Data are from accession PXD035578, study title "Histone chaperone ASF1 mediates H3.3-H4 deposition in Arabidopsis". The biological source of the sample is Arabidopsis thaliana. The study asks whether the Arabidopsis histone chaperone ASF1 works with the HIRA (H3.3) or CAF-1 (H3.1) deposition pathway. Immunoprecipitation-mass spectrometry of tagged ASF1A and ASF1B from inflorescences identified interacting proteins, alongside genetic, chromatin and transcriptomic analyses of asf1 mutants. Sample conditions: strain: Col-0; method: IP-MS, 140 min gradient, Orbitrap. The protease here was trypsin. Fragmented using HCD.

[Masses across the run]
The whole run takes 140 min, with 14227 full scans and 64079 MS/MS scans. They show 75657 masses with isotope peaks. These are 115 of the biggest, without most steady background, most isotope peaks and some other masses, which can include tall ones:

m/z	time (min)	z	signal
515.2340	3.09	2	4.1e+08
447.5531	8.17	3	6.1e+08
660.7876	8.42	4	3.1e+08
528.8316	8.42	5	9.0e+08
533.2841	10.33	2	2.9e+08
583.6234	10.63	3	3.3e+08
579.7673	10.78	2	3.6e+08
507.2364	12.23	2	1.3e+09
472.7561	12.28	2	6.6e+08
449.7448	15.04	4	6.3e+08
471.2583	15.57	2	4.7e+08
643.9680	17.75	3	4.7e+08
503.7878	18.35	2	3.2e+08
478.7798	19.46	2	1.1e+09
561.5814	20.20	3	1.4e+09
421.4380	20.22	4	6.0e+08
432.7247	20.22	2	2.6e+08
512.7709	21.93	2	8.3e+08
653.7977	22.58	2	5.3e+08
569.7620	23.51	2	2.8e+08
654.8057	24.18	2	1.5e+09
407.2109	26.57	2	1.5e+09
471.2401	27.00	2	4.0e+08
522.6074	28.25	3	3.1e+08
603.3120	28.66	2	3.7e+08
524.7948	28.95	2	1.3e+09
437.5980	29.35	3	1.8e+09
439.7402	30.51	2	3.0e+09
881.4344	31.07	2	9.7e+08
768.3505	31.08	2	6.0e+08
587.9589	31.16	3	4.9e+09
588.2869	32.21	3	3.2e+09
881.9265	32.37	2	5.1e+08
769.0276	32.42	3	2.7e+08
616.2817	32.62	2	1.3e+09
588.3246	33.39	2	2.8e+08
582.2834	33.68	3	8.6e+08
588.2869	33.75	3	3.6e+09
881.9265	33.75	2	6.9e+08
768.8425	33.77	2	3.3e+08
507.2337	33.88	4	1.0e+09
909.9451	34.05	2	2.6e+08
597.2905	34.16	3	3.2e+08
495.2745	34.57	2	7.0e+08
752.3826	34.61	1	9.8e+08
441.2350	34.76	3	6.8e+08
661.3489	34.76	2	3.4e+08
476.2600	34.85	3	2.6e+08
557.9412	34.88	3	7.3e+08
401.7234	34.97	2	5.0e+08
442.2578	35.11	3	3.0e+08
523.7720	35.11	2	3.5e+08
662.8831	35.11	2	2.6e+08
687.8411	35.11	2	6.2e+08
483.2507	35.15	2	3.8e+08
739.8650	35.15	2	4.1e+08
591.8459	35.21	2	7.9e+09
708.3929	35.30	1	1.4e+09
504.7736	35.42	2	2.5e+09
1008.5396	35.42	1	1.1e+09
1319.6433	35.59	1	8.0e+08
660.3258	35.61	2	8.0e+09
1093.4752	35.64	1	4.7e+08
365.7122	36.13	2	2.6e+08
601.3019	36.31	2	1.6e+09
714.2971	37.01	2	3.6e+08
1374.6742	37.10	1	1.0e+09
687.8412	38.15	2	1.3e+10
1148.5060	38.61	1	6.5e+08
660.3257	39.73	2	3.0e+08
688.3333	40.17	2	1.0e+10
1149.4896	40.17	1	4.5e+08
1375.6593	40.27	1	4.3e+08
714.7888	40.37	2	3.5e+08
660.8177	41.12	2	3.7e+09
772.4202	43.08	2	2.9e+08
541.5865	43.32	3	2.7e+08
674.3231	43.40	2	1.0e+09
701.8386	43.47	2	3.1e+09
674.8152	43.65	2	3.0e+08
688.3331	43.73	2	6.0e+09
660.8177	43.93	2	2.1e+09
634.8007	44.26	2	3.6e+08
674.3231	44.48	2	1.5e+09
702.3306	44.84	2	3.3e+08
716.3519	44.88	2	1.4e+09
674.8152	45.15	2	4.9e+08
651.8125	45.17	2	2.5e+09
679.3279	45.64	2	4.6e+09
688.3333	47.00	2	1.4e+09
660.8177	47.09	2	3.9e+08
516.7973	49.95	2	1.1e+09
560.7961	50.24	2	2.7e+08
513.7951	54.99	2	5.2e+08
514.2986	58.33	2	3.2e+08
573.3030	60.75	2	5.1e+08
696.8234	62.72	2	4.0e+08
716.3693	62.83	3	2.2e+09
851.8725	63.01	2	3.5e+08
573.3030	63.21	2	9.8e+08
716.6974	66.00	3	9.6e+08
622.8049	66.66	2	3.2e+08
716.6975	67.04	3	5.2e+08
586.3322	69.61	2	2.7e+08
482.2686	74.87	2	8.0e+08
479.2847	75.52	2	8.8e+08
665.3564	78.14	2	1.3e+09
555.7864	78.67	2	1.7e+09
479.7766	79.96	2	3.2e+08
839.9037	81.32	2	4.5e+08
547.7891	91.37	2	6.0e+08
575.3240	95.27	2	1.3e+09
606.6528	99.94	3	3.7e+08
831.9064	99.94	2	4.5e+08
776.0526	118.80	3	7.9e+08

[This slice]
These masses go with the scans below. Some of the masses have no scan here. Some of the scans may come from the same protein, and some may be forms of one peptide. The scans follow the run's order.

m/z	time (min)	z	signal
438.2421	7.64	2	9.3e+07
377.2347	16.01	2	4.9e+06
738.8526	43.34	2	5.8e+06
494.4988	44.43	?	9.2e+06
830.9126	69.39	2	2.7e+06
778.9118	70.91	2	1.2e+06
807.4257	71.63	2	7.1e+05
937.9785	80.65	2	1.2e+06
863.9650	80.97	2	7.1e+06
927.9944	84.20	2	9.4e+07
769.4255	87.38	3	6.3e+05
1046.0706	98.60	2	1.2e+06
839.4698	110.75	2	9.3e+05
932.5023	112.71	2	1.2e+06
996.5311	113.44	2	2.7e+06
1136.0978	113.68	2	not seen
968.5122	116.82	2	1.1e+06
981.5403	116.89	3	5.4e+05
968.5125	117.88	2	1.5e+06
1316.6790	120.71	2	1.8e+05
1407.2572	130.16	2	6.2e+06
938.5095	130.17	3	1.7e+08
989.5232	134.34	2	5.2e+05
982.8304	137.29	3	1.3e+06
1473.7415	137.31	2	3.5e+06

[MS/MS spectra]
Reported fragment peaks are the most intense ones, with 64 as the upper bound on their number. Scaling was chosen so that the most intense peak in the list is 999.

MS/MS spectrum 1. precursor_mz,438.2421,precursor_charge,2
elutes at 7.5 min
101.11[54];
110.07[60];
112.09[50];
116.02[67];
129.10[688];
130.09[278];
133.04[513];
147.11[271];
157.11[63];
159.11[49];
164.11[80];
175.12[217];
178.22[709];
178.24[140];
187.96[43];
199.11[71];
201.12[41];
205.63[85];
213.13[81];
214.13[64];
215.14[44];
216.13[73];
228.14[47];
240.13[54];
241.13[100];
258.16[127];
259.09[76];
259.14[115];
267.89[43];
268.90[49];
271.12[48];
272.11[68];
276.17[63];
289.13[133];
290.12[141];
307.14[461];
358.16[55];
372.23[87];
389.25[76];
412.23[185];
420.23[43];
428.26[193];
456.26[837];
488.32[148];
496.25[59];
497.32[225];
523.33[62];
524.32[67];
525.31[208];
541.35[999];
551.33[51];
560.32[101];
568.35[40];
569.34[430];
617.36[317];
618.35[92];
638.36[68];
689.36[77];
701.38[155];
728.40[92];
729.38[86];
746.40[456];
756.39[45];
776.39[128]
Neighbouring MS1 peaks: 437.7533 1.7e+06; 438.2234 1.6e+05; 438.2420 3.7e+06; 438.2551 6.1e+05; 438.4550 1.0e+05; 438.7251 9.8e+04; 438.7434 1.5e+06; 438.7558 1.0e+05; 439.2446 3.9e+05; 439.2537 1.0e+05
Fragment ions: 101.11 (K immonium); 112.09 (R-NH3 immonium); 129.10 (y(1)-H2O); 130.09 (y(1)-NH3); 133.04 (C(cam) immonium); 147.11 (y(1)); 241.13 (b(2)-NH3); 258.16 (b(2)); 276.17 (b(5)-H2O++); 289.13 (y(2)-H2O); 290.12 (y(2)-NH3); 307.14 (y(2)); 420.23 (y(3)); 428.26 (a(4)); 456.26 (b(4)); 541.35 (a(5)); 551.33 (b(5)-H2O); 569.34 (b(5)); 701.38 (a(6)); 729.38 (b(6))
ID: RTPTIC[Carbamidomethyl]K
How sure: 0.90
Other contenders: none in contention

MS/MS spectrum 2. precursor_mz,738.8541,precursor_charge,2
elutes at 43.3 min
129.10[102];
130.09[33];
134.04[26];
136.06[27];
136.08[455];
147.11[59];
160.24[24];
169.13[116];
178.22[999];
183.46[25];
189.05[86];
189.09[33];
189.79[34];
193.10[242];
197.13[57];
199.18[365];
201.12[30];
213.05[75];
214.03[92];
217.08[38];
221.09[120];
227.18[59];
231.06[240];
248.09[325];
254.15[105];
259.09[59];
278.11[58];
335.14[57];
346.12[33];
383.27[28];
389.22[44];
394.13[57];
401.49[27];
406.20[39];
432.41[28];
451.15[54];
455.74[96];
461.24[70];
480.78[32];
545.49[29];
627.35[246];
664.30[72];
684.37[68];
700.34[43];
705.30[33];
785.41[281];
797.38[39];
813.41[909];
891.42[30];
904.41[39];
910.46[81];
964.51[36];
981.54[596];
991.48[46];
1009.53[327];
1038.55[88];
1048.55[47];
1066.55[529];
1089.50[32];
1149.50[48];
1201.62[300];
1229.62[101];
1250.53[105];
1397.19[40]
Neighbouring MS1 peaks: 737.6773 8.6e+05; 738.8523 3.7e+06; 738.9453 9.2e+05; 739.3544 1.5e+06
Fragment ions: 134.04 (y(1)); 136.08 (Y immonium); 169.13 (PV-CO internal); 193.10 (GY-CO internal); 197.13 (PV internal); 199.18 (a(2)); 221.09 (GY internal); 227.18 (b(2)); 231.06 (y(2)-NH3); 248.09 (y(2)); 254.15 (PVG internal); 278.11 (YN internal); 335.14 (GYN internal); 383.27 (b(3)); 394.13 (y(3)-NH3); 451.15 (y(4)-NH3); 455.74 (b(8)++); 627.35 (b(5)); 664.30 (y(6)); 684.37 (b(6)); 785.41 (a(7)); 813.41 (b(7)); 910.46 (b(8)); 981.54 (a(9)); 1009.53 (b(9)); 1048.55 (b(10)-H2O); 1066.55 (b(10)); 1201.62 (a(11)); 1229.62 (b(11)); 1250.53 (y(11))
ID: ILREDGEPVGYND
How sure: 0.99
Other contenders: none in contention

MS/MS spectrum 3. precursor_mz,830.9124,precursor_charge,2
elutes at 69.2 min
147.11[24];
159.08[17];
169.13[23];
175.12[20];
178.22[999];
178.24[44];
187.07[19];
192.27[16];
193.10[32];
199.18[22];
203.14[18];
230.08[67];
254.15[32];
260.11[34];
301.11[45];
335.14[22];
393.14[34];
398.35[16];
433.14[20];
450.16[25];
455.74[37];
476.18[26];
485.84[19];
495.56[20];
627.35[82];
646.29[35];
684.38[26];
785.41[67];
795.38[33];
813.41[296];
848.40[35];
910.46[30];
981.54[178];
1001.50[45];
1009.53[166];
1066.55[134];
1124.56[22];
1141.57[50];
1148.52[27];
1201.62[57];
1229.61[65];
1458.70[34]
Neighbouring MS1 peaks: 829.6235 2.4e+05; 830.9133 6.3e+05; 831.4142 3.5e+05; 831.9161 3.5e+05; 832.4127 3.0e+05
Against scan 2, the neutral mass is about 184.12 Da heavier. The peaks in common include scan 2's b(5), b(6), b(7), b(8), b(8)++, b(9), b(10) and b(11). Shifted by that mass: that scan's y(6) to 848.40 (y(8) here).
Fragment ions: 199.18 (a(2)); 203.14 (y(2)); 254.15 (PVG internal); 301.11 (NDA internal); 335.14 (GYN internal); 393.14 (YND internal); 450.16 (GYND internal); 455.74 (b(8)++); 627.35 (b(5)); 646.29 (PVGYND internal); 684.38 (b(6)); 785.41 (a(7)); 813.41 (b(7)); 848.40 (y(8)); 910.46 (b(8)); 981.54 (a(9)); 1009.53 (b(9)); 1066.55 (b(10)); 1201.62 (a(11)); 1229.61 (b(11)); 1458.70 (b(13))
ID: ILREDGEPVGYNDAL
How sure: 0.99
Other contenders: none in contention

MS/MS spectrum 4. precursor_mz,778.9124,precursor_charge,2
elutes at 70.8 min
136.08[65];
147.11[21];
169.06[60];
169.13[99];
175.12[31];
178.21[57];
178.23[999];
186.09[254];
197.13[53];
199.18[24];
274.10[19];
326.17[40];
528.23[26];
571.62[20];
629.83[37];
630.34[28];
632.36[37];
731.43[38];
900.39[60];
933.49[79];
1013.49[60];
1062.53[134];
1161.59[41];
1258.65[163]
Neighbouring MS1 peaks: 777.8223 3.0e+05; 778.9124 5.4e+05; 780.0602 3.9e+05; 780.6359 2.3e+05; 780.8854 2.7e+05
Fragment ions: 147.11 (y(1)); 169.06 (b(2)-NH3); 186.09 (b(2)); 274.10 (SGE internal); 326.17 (PVE internal); 528.23 (PVESD internal); 629.83 (y(12)++); 632.36 (y(6)); 731.43 (y(7)); 933.49 (y(9)); 1062.53 (y(10)); 1161.59 (y(11)); 1258.65 (y(12))
ID: GQIPVESDVSGEIVK
How sure: 0.99
Other contenders: none in contention

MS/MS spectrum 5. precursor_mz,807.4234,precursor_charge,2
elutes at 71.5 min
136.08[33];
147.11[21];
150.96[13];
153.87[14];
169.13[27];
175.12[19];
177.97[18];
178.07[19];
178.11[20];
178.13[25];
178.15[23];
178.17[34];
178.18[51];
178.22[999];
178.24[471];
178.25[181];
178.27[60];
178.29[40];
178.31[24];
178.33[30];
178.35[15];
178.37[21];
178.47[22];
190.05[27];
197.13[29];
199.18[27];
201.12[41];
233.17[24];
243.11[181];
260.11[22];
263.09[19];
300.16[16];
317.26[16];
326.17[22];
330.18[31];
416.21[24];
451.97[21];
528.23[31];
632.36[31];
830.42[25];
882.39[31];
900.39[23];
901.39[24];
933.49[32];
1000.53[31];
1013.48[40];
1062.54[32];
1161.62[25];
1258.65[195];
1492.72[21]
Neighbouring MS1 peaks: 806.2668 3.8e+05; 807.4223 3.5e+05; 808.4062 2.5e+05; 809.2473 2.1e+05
Relative to scan 4, this peptide measures about 57.02 Da heavier. Shared peaks include that scan's y(1), y(6), y(9), y(10) and y(12). Moved by the same mass: scan 4's b(2) to 243.11 (b(3) here).
Fragment ions: 147.11 (y(1)); 243.11 (b(3)); 632.36 (y(6)); 933.49 (y(9)); 1062.54 (y(10)); 1258.65 (y(12))
ID: GGQIPVESDVSGEIVK
How sure: 0.85
Other contenders: none in contention

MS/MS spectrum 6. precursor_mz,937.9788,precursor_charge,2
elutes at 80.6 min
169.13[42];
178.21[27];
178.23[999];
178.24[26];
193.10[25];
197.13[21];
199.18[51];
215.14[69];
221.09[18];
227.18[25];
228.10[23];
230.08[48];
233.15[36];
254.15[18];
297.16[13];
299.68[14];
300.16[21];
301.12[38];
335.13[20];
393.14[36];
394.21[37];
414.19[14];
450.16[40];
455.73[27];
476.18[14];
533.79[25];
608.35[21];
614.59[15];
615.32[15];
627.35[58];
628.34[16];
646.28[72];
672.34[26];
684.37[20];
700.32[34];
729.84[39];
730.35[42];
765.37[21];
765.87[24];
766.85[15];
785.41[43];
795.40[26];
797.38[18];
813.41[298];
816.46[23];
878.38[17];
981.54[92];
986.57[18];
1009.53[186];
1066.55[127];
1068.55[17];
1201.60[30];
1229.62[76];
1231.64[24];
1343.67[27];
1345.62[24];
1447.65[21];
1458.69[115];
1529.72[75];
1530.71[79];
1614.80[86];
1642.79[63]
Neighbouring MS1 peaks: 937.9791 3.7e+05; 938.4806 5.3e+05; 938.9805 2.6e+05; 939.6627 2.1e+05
Against scan 3, the neutral mass is about 214.13 Da heavier. The peaks in common include that scan's b(5), b(6), b(7), b(8)++, b(9), b(10), b(11) and b(13).
Fragment ions: 199.18 (a(2)); 215.14 (y(2)-H2O); 227.18 (b(2)); 233.15 (y(2)); 254.15 (PVG internal); 300.16 (DAL internal); 301.12 (NDA internal); 335.13 (GYN internal); 393.14 (YND internal); 450.16 (GYND internal); 455.73 (b(8)++); 533.79 (b(10)++); 615.32 (b(11)++); 627.35 (b(5)); 628.34 (y(6)-H2O); 646.28 (PVGYND internal); 672.34 (b(12)++); 684.37 (b(6)); 729.84 (b(13)++); 730.35 (b(13)++ isotope); 765.37 (b(14)++); 765.87 (b(14)++ isotope); 795.40 (b(7)-H2O); 813.41 (b(7)); 981.54 (a(9)); 1009.53 (b(9)); 1066.55 (b(10)); 1229.62 (b(11)); 1343.67 (b(12)); 1345.62 (y(13)-H2O); 1458.69 (b(13)); 1529.72 (b(14)); 1530.71 (b(14) isotope); 1642.79 (b(15))
ID: ILREDGEPVGYNDALIT
How sure: 0.99
Other contenders: none in contention

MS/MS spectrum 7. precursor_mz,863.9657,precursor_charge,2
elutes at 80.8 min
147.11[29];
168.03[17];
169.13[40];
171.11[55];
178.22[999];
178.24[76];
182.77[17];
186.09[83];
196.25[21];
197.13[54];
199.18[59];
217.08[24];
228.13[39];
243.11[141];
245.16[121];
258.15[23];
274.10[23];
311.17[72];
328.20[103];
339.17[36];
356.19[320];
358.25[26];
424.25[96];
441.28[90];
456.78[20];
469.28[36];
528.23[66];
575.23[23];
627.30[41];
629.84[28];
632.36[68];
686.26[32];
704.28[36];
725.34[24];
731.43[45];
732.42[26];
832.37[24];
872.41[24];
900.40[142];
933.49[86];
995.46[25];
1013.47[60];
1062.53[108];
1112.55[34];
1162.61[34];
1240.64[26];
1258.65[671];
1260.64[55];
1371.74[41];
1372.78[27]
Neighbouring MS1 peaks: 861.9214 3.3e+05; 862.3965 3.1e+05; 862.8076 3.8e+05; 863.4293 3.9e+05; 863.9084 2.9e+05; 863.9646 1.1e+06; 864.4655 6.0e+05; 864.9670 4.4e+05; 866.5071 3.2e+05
Against scan 5, this peptide measures about 113.08 Da heavier. Shared peaks include scan 5's y(1), y(6), y(9), y(10) and y(12). Moved by the same mass: that scan's b(3) to 356.19 (b(4) here).
Fragment ions: 147.11 (y(1)); 171.11 (b(2)); 228.13 (b(3)); 243.11 (GGQ internal); 274.10 (SGE internal); 328.20 (a(4)); 339.17 (b(4)-NH3); 356.19 (b(4)); 441.28 (a(5)); 469.28 (b(5)); 528.23 (PVESD internal); 627.30 (PVESDV internal); 629.84 (y(12)++); 632.36 (y(6)); 731.43 (y(7)); 933.49 (y(9)); 1062.53 (y(10)); 1240.64 (y(12)-H2O); 1258.65 (y(12)); 1371.74 (y(13))
ID: LGGQIPVESDVSGEIVK
How sure: 0.99
Other contenders: none in contention

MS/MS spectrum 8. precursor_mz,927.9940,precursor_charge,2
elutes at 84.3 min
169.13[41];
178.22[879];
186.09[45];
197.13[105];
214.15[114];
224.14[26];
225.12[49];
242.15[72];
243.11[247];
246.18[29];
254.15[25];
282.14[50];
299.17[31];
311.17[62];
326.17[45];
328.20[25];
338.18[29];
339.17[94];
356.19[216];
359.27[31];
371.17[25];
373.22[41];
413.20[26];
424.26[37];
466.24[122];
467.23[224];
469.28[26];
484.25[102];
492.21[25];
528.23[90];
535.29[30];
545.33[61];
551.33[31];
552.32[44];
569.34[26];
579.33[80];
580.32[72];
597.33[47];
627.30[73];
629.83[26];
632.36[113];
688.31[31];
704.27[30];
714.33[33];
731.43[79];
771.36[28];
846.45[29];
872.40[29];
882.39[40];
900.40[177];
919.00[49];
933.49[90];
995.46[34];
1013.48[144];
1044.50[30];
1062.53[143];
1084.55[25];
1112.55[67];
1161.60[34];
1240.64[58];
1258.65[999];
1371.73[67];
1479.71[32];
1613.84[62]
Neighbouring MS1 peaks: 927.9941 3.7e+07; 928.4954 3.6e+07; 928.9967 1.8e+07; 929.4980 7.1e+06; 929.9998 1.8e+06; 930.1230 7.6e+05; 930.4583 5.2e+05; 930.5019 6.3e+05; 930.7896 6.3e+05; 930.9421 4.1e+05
Compared with scan 7, the neutral mass is about 128.06 Da heavier. Recurring here: scan 7's y(6), y(7), y(9), y(10), y(12), y(12)++ and y(13). Shifted by that mass: that scan's b(2) to 299.17 (b(3) here), b(3) to 356.19 (b(4) here), b(4) to 484.25 (b(5) here), b(5) to 597.33 (b(6) here).
Fragment ions: 169.13 (PV-CO internal); 186.09 (GQ internal); 197.13 (PV internal); 214.15 (a(2)); 224.14 (b(2)-H2O); 225.12 (b(2)-NH3); 242.15 (b(2)); 243.11 (GGQ internal); 246.18 (y(2)); 282.14 (b(3)-NH3); 299.17 (b(3)); 326.17 (PVE internal); 328.20 (a(4)); 338.18 (b(4)-H2O); 339.17 (b(4)-NH3); 356.19 (b(4)); 359.27 (y(3)); 413.20 (PVES internal); 466.24 (b(5)-H2O); 467.23 (b(5)-NH3); 484.25 (b(5)); 528.23 (PVESD internal); 545.33 (y(5)); 569.34 (a(6)); 579.33 (b(6)-H2O); 580.32 (b(6)-NH3); 597.33 (b(6)); 627.30 (PVESDV internal); 629.83 (y(12)++); 632.36 (y(6)); 731.43 (y(7)); 846.45 (y(8)); 919.00 (prec-H2O++); 933.49 (y(9)); 1062.53 (y(10)); 1161.60 (y(11)); 1240.64 (y(12)-H2O); 1258.65 (y(12)); 1371.73 (y(13)); 1613.84 (y(16))
ID: QLGGQIPVESDVSGEIVK
How sure: 0.99
Other contenders: none in contention

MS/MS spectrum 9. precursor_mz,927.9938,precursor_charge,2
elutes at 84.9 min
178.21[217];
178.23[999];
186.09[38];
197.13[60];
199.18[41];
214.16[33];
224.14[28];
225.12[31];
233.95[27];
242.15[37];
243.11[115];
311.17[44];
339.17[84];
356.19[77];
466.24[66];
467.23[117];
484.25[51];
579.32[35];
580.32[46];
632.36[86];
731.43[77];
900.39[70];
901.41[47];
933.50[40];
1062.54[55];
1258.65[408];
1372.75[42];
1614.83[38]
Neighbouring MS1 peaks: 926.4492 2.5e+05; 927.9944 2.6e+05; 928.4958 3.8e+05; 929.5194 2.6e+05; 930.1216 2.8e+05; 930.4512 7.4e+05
The same precursor as scan 8. Shared peaks include that scan's b(2), b(4), b(5), y(6), y(7), y(9), y(10) and y(12).
Fragment ions: 186.09 (GQ internal); 197.13 (PV internal); 214.16 (a(2)); 224.14 (b(2)-H2O); 225.12 (b(2)-NH3); 242.15 (b(2)); 243.11 (GGQ internal); 339.17 (b(4)-NH3); 356.19 (b(4)); 466.24 (b(5)-H2O); 467.23 (b(5)-NH3); 484.25 (b(5)); 579.32 (b(6)-H2O); 580.32 (b(6)-NH3); 632.36 (y(6)); 731.43 (y(7)); 933.50 (y(9)); 1062.54 (y(10)); 1258.65 (y(12))
ID: QLGGQIPVESDVSGEIVK
How sure: 0.90
Other contenders: none in contention

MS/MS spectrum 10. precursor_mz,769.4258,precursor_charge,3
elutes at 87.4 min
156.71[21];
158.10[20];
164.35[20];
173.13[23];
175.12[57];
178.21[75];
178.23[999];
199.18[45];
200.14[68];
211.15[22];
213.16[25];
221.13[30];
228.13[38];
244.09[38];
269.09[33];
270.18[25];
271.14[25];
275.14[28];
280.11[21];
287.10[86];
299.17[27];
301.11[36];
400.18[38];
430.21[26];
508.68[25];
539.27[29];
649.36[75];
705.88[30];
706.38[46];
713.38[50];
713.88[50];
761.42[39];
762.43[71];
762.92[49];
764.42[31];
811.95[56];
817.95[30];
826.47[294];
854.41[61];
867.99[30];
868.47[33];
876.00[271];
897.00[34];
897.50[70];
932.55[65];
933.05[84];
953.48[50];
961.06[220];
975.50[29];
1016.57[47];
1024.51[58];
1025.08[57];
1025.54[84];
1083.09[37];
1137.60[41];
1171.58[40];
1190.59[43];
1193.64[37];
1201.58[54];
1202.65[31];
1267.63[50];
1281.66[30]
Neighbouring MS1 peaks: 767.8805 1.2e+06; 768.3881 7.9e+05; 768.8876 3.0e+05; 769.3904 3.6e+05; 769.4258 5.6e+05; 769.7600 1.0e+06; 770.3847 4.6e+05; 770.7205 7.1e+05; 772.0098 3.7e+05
Fragment ions: 270.18 (GLV internal); 299.17 (QGL internal); 301.11 (DQG internal); 649.36 (y(11)++); 713.38 (y(12)++); 713.88 (y(12)++ isotope); 761.42 (y(13)-NH3++); 817.95 (y(14)-NH3++); 826.47 (y(14)++); 876.00 (y(15)++); 932.55 (y(16)++); 933.05 (y(16)++ isotope); 961.06 (y(17)++); 1016.57 (y(18)-NH3++); 1025.08 (y(18)++); 1193.64 (b(12))
ID: AADQGLVILQSPTVGYFRRSK
How sure: 0.90
Other contenders: none in contention

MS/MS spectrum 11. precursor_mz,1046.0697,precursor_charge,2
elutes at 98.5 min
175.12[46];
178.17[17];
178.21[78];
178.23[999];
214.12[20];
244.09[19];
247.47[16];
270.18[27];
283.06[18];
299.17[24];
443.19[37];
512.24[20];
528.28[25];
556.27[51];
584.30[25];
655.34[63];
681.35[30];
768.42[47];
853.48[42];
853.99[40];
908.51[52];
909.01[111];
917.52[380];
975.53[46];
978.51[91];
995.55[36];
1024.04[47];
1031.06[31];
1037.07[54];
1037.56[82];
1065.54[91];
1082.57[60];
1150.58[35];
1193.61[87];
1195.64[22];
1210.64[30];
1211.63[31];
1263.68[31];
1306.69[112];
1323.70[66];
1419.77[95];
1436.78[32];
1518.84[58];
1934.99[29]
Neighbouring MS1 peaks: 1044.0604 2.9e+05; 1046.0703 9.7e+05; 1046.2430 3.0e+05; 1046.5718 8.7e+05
Fragment ions: 175.12 (y(1)); 244.09 (DQ internal); 270.18 (GLV internal); 299.17 (QGL internal); 443.19 (b(5)); 556.27 (b(6)); 655.34 (b(7)); 681.35 (y(5)-NH3); 768.42 (b(8)); 853.48 (y(15)++); 908.51 (y(16)-H2O++); 909.01 (y(16)-NH3++); 917.52 (y(16)++); 978.51 (y(8)-NH3); 995.55 (y(8)); 1037.07 (prec-H2O++); 1037.56 (prec-NH3++); 1065.54 (y(9)-NH3); 1082.57 (y(9)); 1193.61 (y(10)-NH3); 1210.64 (y(10)); 1306.69 (y(11)-NH3); 1323.70 (y(11)); 1419.77 (y(12)-NH3); 1436.78 (y(12)); 1518.84 (y(13)-NH3)
ID: AADQGLVILQSPTVGYFRR
How sure: 0.99
Other contenders: none in contention

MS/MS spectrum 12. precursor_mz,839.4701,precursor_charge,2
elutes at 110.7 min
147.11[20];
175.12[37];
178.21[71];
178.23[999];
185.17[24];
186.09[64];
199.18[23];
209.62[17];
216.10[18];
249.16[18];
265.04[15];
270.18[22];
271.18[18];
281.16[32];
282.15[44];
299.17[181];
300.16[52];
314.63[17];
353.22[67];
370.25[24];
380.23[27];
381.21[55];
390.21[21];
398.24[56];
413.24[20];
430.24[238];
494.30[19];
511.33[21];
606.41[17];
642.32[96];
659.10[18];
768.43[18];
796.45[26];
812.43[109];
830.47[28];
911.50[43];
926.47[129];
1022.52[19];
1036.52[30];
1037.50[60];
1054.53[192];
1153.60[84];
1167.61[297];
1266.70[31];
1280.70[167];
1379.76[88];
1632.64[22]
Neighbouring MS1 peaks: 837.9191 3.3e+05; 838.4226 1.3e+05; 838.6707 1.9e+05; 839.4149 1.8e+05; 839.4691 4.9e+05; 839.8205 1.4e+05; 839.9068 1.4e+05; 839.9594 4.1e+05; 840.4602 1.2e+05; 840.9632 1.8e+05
Fragment ions: 175.12 (y(1)); 186.09 (b(2)); 216.10 (QS internal); 270.18 (GLV internal); 271.18 (a(3)); 281.16 (b(3)-H2O); 282.15 (b(3)-NH3); 299.17 (b(3)); 370.25 (a(4)); 380.23 (b(4)-H2O); 381.21 (b(4)-NH3); 398.24 (b(4)); 494.30 (b(5)-NH3); 511.33 (b(5)); 830.47 (prec-H2O++); 926.47 (y(8)); 1036.52 (y(9)-H2O); 1037.50 (y(9)-NH3); 1054.53 (y(9)); 1167.61 (y(10)); 1280.70 (y(11)); 1379.76 (y(12))
ID: QGLVILQSPTVGYFR
How sure: 0.99
Other contenders: none in contention

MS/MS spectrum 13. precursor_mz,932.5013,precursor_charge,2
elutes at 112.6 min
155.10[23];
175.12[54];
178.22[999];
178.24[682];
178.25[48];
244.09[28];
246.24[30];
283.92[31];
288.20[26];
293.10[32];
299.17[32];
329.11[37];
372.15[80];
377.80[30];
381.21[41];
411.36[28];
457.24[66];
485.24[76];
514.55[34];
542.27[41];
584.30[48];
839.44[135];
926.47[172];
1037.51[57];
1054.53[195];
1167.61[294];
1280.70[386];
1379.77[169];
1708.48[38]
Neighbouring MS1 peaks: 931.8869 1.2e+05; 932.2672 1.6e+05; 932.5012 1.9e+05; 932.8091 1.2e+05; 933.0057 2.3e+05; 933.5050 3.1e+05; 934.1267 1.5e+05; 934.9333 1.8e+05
Against scan 12, this peptide measures about 186.06 Da heavier. Shared peaks include that scan's y(1), y(8), y(9), y(10) and y(11). Moved by the same mass: that scan's b(2) to 372.15 (b(4) here), b(3) to 485.24 (b(5) here), b(4) to 584.30 (b(6) here).
Fragment ions: 175.12 (y(1)); 244.09 (DQ internal); 299.17 (QGL internal); 372.15 (b(4)); 457.24 (a(5)); 485.24 (b(5)); 542.27 (y(4)); 584.30 (b(6)); 839.44 (y(7)); 926.47 (y(8)); 1037.51 (y(9)-NH3); 1054.53 (y(9)); 1167.61 (y(10)); 1280.70 (y(11))
ID: ADQGLVILQSPTVGYFR
How sure: 0.98
Other contenders: none in contention

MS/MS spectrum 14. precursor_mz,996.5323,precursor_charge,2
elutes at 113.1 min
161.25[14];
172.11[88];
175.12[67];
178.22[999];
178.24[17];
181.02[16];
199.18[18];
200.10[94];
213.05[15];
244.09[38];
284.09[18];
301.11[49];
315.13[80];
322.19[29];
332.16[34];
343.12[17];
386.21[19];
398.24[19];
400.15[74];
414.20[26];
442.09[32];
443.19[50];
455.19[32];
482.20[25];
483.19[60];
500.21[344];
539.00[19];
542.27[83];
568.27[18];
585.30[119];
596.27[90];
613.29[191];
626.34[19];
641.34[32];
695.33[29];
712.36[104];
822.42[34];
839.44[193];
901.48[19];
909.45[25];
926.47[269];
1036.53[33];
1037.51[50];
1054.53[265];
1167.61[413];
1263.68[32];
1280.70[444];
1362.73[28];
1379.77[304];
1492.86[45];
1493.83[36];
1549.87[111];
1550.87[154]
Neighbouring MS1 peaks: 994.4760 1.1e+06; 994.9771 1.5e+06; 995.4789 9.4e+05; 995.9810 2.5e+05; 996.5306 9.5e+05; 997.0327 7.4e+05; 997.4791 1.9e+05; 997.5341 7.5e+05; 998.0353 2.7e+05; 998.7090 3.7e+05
Against scan 13, the neutral mass is about 128.06 Da heavier. The peaks in common include that scan's y(1), y(4), y(7), y(8), y(9), y(10) and y(11). Shifted by that mass: scan 13's b(4) to 500.21 (b(5) here), b(5) to 613.29 (b(6) here), b(6) to 712.36 (b(7) here).
Fragment ions: 172.11 (a(2)); 175.12 (y(1)); 200.10 (b(2)); 244.09 (DQ internal); 301.11 (DQG internal); 315.13 (b(3)); 322.19 (y(2)); 398.24 (QGLV internal); 414.20 (DQGL internal); 443.19 (b(4)); 482.20 (b(5)-H2O); 483.19 (b(5)-NH3); 500.21 (b(5)); 542.27 (y(4)); 585.30 (a(6)); 596.27 (b(6)-NH3); 613.29 (b(6)); 641.34 (y(5)); 695.33 (b(7)-NH3); 712.36 (b(7)); 822.42 (y(7)-NH3); 839.44 (y(7)); 909.45 (y(8)-NH3); 926.47 (y(8)); 1036.53 (y(9)-H2O); 1037.51 (y(9)-NH3); 1054.53 (y(9)); 1167.61 (y(10)); 1263.68 (y(11)-NH3); 1280.70 (y(11)); 1362.73 (y(12)-NH3); 1379.77 (y(12)); 1492.86 (y(13)); 1549.87 (y(14)); 1550.87 (y(14) isotope)
ID: [Carbamidomethyl]-AADQGLVILQSPTVGYFR
How sure: 0.50
Other contenders: none in contention

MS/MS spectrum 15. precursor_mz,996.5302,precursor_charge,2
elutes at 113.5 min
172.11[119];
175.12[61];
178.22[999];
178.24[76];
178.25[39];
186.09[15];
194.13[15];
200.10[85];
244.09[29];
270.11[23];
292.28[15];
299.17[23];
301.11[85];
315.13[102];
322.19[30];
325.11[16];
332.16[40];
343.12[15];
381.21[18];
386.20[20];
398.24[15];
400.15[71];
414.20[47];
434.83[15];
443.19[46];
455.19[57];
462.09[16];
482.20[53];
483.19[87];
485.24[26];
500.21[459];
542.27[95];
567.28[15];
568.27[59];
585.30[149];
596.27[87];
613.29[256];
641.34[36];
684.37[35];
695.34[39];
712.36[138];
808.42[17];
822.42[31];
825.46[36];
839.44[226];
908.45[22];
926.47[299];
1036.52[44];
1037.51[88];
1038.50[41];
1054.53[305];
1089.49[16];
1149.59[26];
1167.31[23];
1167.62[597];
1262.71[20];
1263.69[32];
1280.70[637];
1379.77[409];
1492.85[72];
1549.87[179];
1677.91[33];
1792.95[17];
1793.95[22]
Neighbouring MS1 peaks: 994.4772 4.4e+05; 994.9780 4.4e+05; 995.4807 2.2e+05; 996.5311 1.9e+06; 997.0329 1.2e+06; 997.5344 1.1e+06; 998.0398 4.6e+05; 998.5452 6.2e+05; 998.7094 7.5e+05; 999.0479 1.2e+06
Compared with scan 13, the neutral mass is about 128.06 Da heavier. Recurring here: that scan's y(1), y(4), y(7), y(8), y(9), y(10) and y(11). Moved by the same mass: that scan's b(4) to 500.21 (b(5) here), b(5) to 613.29 (b(6) here), b(6) to 712.36 (b(7) here).
Fragment ions: 172.11 (a(2)); 175.12 (y(1)); 186.09 (QG internal); 200.10 (b(2)); 244.09 (DQ internal); 299.17 (QGL internal); 301.11 (DQG internal); 315.13 (b(3)); 322.19 (y(2)); 398.24 (QGLV internal); 414.20 (DQGL internal); 443.19 (b(4)); 482.20 (b(5)-H2O); 483.19 (b(5)-NH3); 500.21 (b(5)); 542.27 (y(4)); 585.30 (a(6)); 596.27 (b(6)-NH3); 613.29 (b(6)); 641.34 (y(5)); 684.37 (a(7)); 695.34 (b(7)-NH3); 712.36 (b(7)); 808.42 (b(8)-NH3); 822.42 (y(7)-NH3); 839.44 (y(7)); 908.45 (y(8)-H2O); 926.47 (y(8)); 1036.52 (y(9)-H2O); 1037.51 (y(9)-NH3); 1054.53 (y(9)); 1149.59 (y(10)-H2O); 1167.62 (y(10)); 1280.70 (y(11)); 1379.77 (y(12)); 1492.85 (y(13)); 1549.87 (y(14)); 1792.95 (y(16)); 1793.95 (y(16) isotope)
ID: [Carbamidomethyl]-AADQGLVILQSPTVGYFR
How sure: 0.50
Other contenders: none in contention

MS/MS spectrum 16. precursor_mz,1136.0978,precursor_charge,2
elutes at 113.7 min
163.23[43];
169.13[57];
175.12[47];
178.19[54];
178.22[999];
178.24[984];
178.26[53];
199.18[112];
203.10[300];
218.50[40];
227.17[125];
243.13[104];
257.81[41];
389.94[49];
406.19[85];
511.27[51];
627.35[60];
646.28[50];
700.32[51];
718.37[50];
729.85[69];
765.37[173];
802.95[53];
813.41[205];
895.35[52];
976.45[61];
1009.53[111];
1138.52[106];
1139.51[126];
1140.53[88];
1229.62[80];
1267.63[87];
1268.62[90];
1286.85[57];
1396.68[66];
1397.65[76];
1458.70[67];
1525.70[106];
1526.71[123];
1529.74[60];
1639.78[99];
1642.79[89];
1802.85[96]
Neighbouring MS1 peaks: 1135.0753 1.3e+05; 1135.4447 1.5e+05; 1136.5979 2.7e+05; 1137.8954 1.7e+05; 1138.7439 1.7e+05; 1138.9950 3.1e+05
Compared with scan 6, the neutral mass is about 396.24 Da heavier. Recurring here: scan 6's b(7), b(9), b(11), b(13), b(13)++, b(14), b(14)++ and b(15).
Fragment ions: 199.18 (a(2)); 203.10 (y(2)); 227.17 (b(2)); 627.35 (b(5)); 729.85 (b(13)++); 765.37 (b(14)++); 813.41 (b(7)); 1009.53 (b(9)); 1229.62 (b(11)); 1458.70 (b(13)); 1529.74 (b(14)); 1642.79 (b(15))
ID: ILREDGEPVGYNDALITVLPS
How sure: 0.90
Other contenders: none in contention

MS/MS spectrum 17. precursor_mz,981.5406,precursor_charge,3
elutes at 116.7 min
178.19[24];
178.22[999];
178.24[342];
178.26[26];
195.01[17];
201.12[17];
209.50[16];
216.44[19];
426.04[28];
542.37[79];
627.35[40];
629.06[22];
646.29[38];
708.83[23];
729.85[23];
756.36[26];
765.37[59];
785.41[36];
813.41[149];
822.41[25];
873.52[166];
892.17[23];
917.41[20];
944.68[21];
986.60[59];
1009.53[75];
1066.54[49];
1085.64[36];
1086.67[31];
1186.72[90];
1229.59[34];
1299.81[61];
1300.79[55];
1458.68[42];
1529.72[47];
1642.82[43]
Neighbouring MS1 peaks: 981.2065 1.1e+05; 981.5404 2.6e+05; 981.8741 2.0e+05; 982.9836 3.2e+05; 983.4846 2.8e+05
Fragment ions: 542.37 (y(5)); 627.35 (b(5)); 646.29 (PVGYND internal); 729.85 (b(13)++); 756.36 (b(14)-H2O++); 765.37 (b(14)++); 785.41 (a(7)); 813.41 (b(7)); 873.52 (y(8)); 986.60 (y(9)); 1009.53 (b(9)); 1066.54 (b(10)); 1186.72 (y(11)); 1299.81 (y(12)); 1458.68 (b(13)); 1529.72 (b(14)); 1642.82 (b(15))
ID: ILREDGEPVGYNDALISILPSFPGIKK with an M+1 precursor
How sure: 0.45
Other contenders: ILREDGEPVGYNDALITVLPSFPGIKK with an M+1 precursor [0.45]
The evidence is split between these peptides.

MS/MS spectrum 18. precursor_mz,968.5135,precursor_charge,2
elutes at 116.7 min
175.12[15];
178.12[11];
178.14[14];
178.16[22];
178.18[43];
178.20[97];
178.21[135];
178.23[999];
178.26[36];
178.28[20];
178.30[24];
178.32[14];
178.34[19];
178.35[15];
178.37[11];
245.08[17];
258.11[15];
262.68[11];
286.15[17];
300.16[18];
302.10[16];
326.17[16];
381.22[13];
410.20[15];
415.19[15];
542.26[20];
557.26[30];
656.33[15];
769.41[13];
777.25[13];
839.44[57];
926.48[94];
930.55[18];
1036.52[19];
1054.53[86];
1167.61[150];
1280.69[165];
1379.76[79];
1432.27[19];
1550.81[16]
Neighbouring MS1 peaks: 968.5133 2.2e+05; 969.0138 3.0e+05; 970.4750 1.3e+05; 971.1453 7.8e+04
Relative to scan 13, this peptide measures about 72.02 Da heavier. Recurring here: scan 13's y(1), y(4), y(7), y(8), y(9), y(10) and y(11). Shifted by that mass: scan 13's b(5) to 557.26 (b(6) here), b(6) to 656.33 (b(7) here).
Fragment ions: 175.12 (y(1)); 258.11 (b(3)); 300.16 (Q[Deamidated]GL internal); 302.10 (DQ[Deamidated]G internal); 542.26 (y(4)); 557.26 (b(6)); 656.33 (b(7)); 769.41 (b(8)); 839.44 (y(7)); 926.48 (y(8)); 1036.52 (y(9)-H2O); 1054.53 (y(9)); 1167.61 (y(10)); 1280.69 (y(11)); 1379.76 (y(12))
ID: AADQ[Deamidated]GLVILQSPTVGYFR
How sure: 0.95
Other contenders: none in contention

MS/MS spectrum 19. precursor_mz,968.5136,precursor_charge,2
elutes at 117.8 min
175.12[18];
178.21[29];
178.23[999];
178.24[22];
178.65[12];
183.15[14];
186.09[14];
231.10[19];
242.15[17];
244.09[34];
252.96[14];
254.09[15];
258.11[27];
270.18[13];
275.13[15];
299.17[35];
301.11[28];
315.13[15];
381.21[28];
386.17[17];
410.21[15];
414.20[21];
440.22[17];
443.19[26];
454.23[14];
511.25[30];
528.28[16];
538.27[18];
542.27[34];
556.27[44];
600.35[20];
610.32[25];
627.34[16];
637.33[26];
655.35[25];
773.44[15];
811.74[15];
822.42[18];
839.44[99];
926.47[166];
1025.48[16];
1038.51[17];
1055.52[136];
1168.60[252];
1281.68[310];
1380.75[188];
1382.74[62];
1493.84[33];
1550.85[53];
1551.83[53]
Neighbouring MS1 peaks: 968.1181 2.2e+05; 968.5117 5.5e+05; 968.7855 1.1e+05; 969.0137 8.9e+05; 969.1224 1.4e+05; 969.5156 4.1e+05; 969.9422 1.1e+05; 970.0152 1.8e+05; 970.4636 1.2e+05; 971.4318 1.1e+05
The same precursor as scan 18. A modification may sit on another residue here, which would move the fragments between the two sites. Recurring here: scan 18's b(3), y(1), y(4), y(7) and y(8).
Fragment ions: 175.12 (y(1)); 186.09 (QG internal); 244.09 (DQ internal); 258.11 (b(3)); 270.18 (GLV internal); 299.17 (QGL internal); 301.11 (DQG internal); 315.13 (ADQ internal); 386.17 (b(4)); 414.20 (DQGL internal); 443.19 (b(5)); 528.28 (a(6)); 538.27 (b(6)-H2O); 542.27 (y(4)); 556.27 (b(6)); 627.34 (a(7)); 637.33 (b(7)-H2O); 655.35 (b(7)); 822.42 (y(7)-NH3); 839.44 (y(7)); 926.47 (y(8)); 1055.52 (y(9)); 1168.60 (y(10)); 1281.68 (y(11)); 1380.75 (y(12)); 1493.84 (y(13)); 1550.85 (y(14))
ID: AADQGLVILQ[Deamidated]SPTVGYFR
How sure: 0.99
Other contenders: none in contention

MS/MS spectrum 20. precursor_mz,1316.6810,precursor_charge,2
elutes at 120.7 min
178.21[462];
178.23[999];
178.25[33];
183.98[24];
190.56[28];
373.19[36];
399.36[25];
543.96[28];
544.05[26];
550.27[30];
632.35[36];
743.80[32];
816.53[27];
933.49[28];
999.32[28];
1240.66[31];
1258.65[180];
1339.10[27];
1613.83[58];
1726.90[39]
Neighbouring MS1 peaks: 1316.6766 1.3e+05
Compared with scan 8, this peptide measures about 777.37 Da heavier. Shared peaks include scan 8's y(6), y(9), y(12) and y(16).
Fragment ions: 373.19 (b(3)); 632.35 (y(6)); 933.49 (y(9)); 1240.66 (y(12)-H2O); 1258.65 (y(12)); 1613.83 (y(16)); 1726.90 (y(17))
ID: VLC[Carbamidomethyl]YIEQLGGQIPVESDVSGEIVK
How sure: 0.90
Other contenders: none in contention

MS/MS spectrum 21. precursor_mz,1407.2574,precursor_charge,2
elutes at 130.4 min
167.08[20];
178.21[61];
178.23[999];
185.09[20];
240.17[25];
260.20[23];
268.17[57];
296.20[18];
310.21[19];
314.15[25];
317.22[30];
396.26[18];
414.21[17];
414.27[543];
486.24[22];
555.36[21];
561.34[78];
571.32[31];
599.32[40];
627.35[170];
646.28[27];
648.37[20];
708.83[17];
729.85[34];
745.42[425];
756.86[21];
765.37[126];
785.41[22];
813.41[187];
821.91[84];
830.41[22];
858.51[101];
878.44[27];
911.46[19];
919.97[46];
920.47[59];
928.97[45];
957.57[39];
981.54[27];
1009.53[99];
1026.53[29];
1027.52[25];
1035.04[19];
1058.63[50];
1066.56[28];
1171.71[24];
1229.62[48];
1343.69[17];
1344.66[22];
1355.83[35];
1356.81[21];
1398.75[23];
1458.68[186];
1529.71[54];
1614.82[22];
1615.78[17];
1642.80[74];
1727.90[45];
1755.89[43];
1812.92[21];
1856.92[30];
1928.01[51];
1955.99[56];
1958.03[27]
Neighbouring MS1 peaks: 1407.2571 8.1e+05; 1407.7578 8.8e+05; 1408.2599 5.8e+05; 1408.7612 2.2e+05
Compared with scan 16, the neutral mass is about 542.32 Da heavier. The peaks in common include that scan's b(7), b(9), b(11), b(13), b(13)++, b(14), b(14)++ and b(15). Moved by the same mass: scan 16's y(2) to 745.42 (y(7) here).
Fragment ions: 167.08 (PS-H2O internal); 185.09 (PS internal); 260.20 (y(2)); 268.17 (PGI internal); 310.21 (VLP internal); 317.22 (y(3)); 396.26 (y(4)-H2O); 414.27 (y(4)); 486.24 (PSFPG internal); 561.34 (y(5)); 599.32 (PSFPGI internal); 627.35 (b(5)); 646.28 (PVGYND internal); 648.37 (y(6)); 729.85 (b(13)++); 745.42 (y(7)); 756.86 (b(14)-NH3++); 765.37 (b(14)++); 785.41 (a(7)); 813.41 (b(7)); 821.91 (b(15)++); 858.51 (y(8)); 878.44 (b(16)++); 919.97 (b(17)-H2O++); 920.47 (b(17)-NH3++); 928.97 (b(17)++); 957.57 (y(9)); 981.54 (a(9)); 1009.53 (b(9)); 1026.53 (b(19)-NH3++); 1035.04 (b(19)++); 1058.63 (y(10)); 1066.56 (b(10)); 1171.71 (y(11)); 1229.62 (b(11)); 1355.83 (y(13)); 1398.75 (prec-NH3++); 1458.68 (b(13)); 1529.71 (b(14)); 1614.82 (a(15)); 1642.80 (b(15)); 1727.90 (a(16)); 1755.89 (b(16)); 1856.92 (b(17)); 1928.01 (a(18)); 1955.99 (b(18))
ID: ILREDGEPVGYNDALITVLPSFPGIK
How sure: 0.99
Other contenders: none in contention

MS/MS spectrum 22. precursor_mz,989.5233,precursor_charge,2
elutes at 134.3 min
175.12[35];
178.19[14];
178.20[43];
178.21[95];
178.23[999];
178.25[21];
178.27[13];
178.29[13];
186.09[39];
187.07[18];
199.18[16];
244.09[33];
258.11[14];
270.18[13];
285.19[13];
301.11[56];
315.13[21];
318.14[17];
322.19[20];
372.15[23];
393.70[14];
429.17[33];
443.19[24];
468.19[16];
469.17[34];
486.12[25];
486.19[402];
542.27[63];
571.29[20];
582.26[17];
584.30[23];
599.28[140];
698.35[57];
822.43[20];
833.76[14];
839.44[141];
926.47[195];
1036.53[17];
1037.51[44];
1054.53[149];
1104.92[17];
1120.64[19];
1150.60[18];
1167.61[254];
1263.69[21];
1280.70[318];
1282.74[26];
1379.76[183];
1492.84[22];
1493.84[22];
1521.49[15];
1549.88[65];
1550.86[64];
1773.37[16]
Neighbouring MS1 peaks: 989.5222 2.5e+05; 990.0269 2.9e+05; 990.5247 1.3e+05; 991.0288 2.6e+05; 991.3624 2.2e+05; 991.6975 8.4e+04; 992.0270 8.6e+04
Compared with scan 19, the neutral mass is about 42.02 Da heavier. The peaks in common include that scan's y(1), y(4), y(7) and y(8).
Fragment ions: 175.12 (y(1)); 186.09 (b(2)); 187.07 (AD internal); 244.09 (DQ internal); 270.18 (GLV internal); 301.11 (b(3)); 315.13 (ADQ internal); 322.19 (y(2)); 372.15 (ADQG internal); 429.17 (b(4)); 468.19 (b(5)-H2O); 469.17 (b(5)-NH3); 486.19 (b(5)); 542.27 (y(4)); 571.29 (a(6)); 582.26 (b(6)-NH3); 584.30 (y(10)++); 599.28 (b(6)); 698.35 (b(7)); 839.44 (y(7)); 926.47 (y(8)); 1036.53 (y(9)-H2O); 1037.51 (y(9)-NH3); 1054.53 (y(9)); 1150.60 (y(10)-NH3); 1167.61 (y(10)); 1263.69 (y(11)-NH3); 1280.70 (y(11)); 1379.76 (y(12)); 1492.84 (y(13)); 1493.84 (y(13) isotope); 1549.88 (y(14))
ID: [Carbamyl]-AADQGLVILQSPTVGYFR
How sure: 0.85
Other contenders: none in contention

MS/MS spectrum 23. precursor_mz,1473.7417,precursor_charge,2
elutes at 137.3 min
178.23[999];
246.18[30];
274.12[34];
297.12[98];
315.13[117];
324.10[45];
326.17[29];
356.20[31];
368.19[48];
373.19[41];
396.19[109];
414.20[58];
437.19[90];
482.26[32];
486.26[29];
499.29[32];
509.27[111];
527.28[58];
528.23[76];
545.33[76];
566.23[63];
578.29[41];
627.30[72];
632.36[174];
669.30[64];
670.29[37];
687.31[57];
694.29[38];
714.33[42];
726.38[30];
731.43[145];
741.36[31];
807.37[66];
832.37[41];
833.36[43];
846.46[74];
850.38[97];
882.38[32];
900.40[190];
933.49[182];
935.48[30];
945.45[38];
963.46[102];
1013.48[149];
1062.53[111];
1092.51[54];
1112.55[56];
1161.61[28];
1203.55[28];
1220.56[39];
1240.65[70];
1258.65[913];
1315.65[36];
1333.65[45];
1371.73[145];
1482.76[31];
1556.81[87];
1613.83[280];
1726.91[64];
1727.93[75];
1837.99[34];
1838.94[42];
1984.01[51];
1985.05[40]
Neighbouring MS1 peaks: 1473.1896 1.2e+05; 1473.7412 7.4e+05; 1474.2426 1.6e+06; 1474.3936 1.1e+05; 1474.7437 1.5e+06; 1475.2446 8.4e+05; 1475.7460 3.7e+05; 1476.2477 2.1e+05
Against scan 20, this peptide measures about 314.12 Da heavier. The peaks in common include scan 20's y(6), y(9), y(12), y(16) and y(17). Moved by the same mass: that scan's b(3) to 687.31 (b(6) here).
Fragment ions: 246.18 (y(2)); 274.12 (LC[Carbamidomethyl] internal); 297.12 (b(3)-H2O); 315.13 (b(3)); 324.10 (C[Carbamidomethyl]Y internal); 326.17 (PVE internal); 396.19 (b(4)-H2O); 414.20 (b(4)); 437.19 (LC[Carbamidomethyl]Y internal); 499.29 (a(5)); 509.27 (b(5)-H2O); 527.28 (b(5)); 528.23 (PVESD internal); 545.33 (y(5)); 566.23 (C[Carbamidomethyl]YIE internal); 627.30 (PVESDV internal); 632.36 (y(6)); 669.30 (b(6)-H2O); 670.29 (b(6)-NH3); 687.31 (b(6)); 731.43 (y(7)); 832.37 (b(7)-H2O); 833.36 (b(7)-H2O isotope); 846.46 (y(8)); 850.38 (b(7)); 933.49 (y(9)); 945.45 (b(8)-H2O); 963.46 (b(8)); 1062.53 (y(10)); 1092.51 (b(9)); 1161.61 (y(11)); 1203.55 (b(10)-NH3); 1220.56 (b(10)); 1240.65 (y(12)-H2O); 1258.65 (y(12)); 1315.65 (b(11)-H2O); 1333.65 (b(11)); 1371.73 (y(13)); 1482.76 (y(14)-NH3); 1556.81 (y(15)); 1613.83 (y(16)); 1726.91 (y(17)); 1984.01 (y(19))
ID: EGQVLC[Carbamidomethyl]YIEQLGGQIPVESDVSGEIVK
How sure: 0.99
Other contenders: none in contention

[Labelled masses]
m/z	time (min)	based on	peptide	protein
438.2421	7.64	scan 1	RTPTIC[Carbamidomethyl]K	BLP1
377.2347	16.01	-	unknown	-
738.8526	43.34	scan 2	ILREDGEPVGYND	BLP1
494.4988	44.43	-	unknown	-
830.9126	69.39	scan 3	ILREDGEPVGYNDAL	BLP1
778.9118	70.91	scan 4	GQIPVESDVSGEIVK	BLP1
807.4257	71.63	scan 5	GGQIPVESDVSGEIVK	BLP1
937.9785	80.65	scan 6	ILREDGEPVGYNDALIT	BLP1
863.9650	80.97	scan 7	LGGQIPVESDVSGEIVK	BLP1
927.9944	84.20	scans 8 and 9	QLGGQIPVESDVSGEIVK	BLP1
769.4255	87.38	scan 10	AADQGLVILQSPTVGYFRRSK	BLP1
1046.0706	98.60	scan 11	AADQGLVILQSPTVGYFRR	BLP1
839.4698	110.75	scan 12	QGLVILQSPTVGYFR	BLP1
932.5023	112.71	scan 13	ADQGLVILQSPTVGYFR	BLP1
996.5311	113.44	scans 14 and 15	[Carbamidomethyl]-AADQGLVILQSPTVGYFR (uncertain)	BLP1, if the peptide is right
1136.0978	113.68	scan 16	ILREDGEPVGYNDALITVLPS	BLP1
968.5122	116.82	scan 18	AADQ[Deamidated]GLVILQSPTVGYFR	BLP1
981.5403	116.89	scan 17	ILREDGEPVGYNDALISILPSFPGIKK with an M+1 precursor (only a guess)	-
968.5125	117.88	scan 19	AADQGLVILQ[Deamidated]SPTVGYFR	BLP1
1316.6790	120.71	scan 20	VLC[Carbamidomethyl]YIEQLGGQIPVESDVSGEIVK	BLP1
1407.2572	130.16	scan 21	ILREDGEPVGYNDALITVLPSFPGIK	BLP1
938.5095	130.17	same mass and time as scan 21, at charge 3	ILREDGEPVGYNDALITVLPSFPGIK	BLP1
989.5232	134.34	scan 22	[Carbamyl]-AADQGLVILQSPTVGYFR	BLP1
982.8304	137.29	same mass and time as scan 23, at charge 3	EGQVLC[Carbamidomethyl]YIEQLGGQIPVESDVSGEIVK	BLP1
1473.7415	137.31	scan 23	EGQVLC[Carbamidomethyl]YIEQLGGQIPVESDVSGEIVK	BLP1

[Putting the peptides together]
- Scans 1, 2, 3, 4, 5, 6, 7, 8, 9, 10, 11, 12, 13, 16, 18, 19, 20, 21, 22 and 23: 17 peptides of Is a member of the PF|00364 Biotin-requiring enzymes family (BLP1, Q8VZ68). These scans cover residues 180-200, 206-212 and 219-271 of its 274 residues. Scans 14 and 15 may belong here too.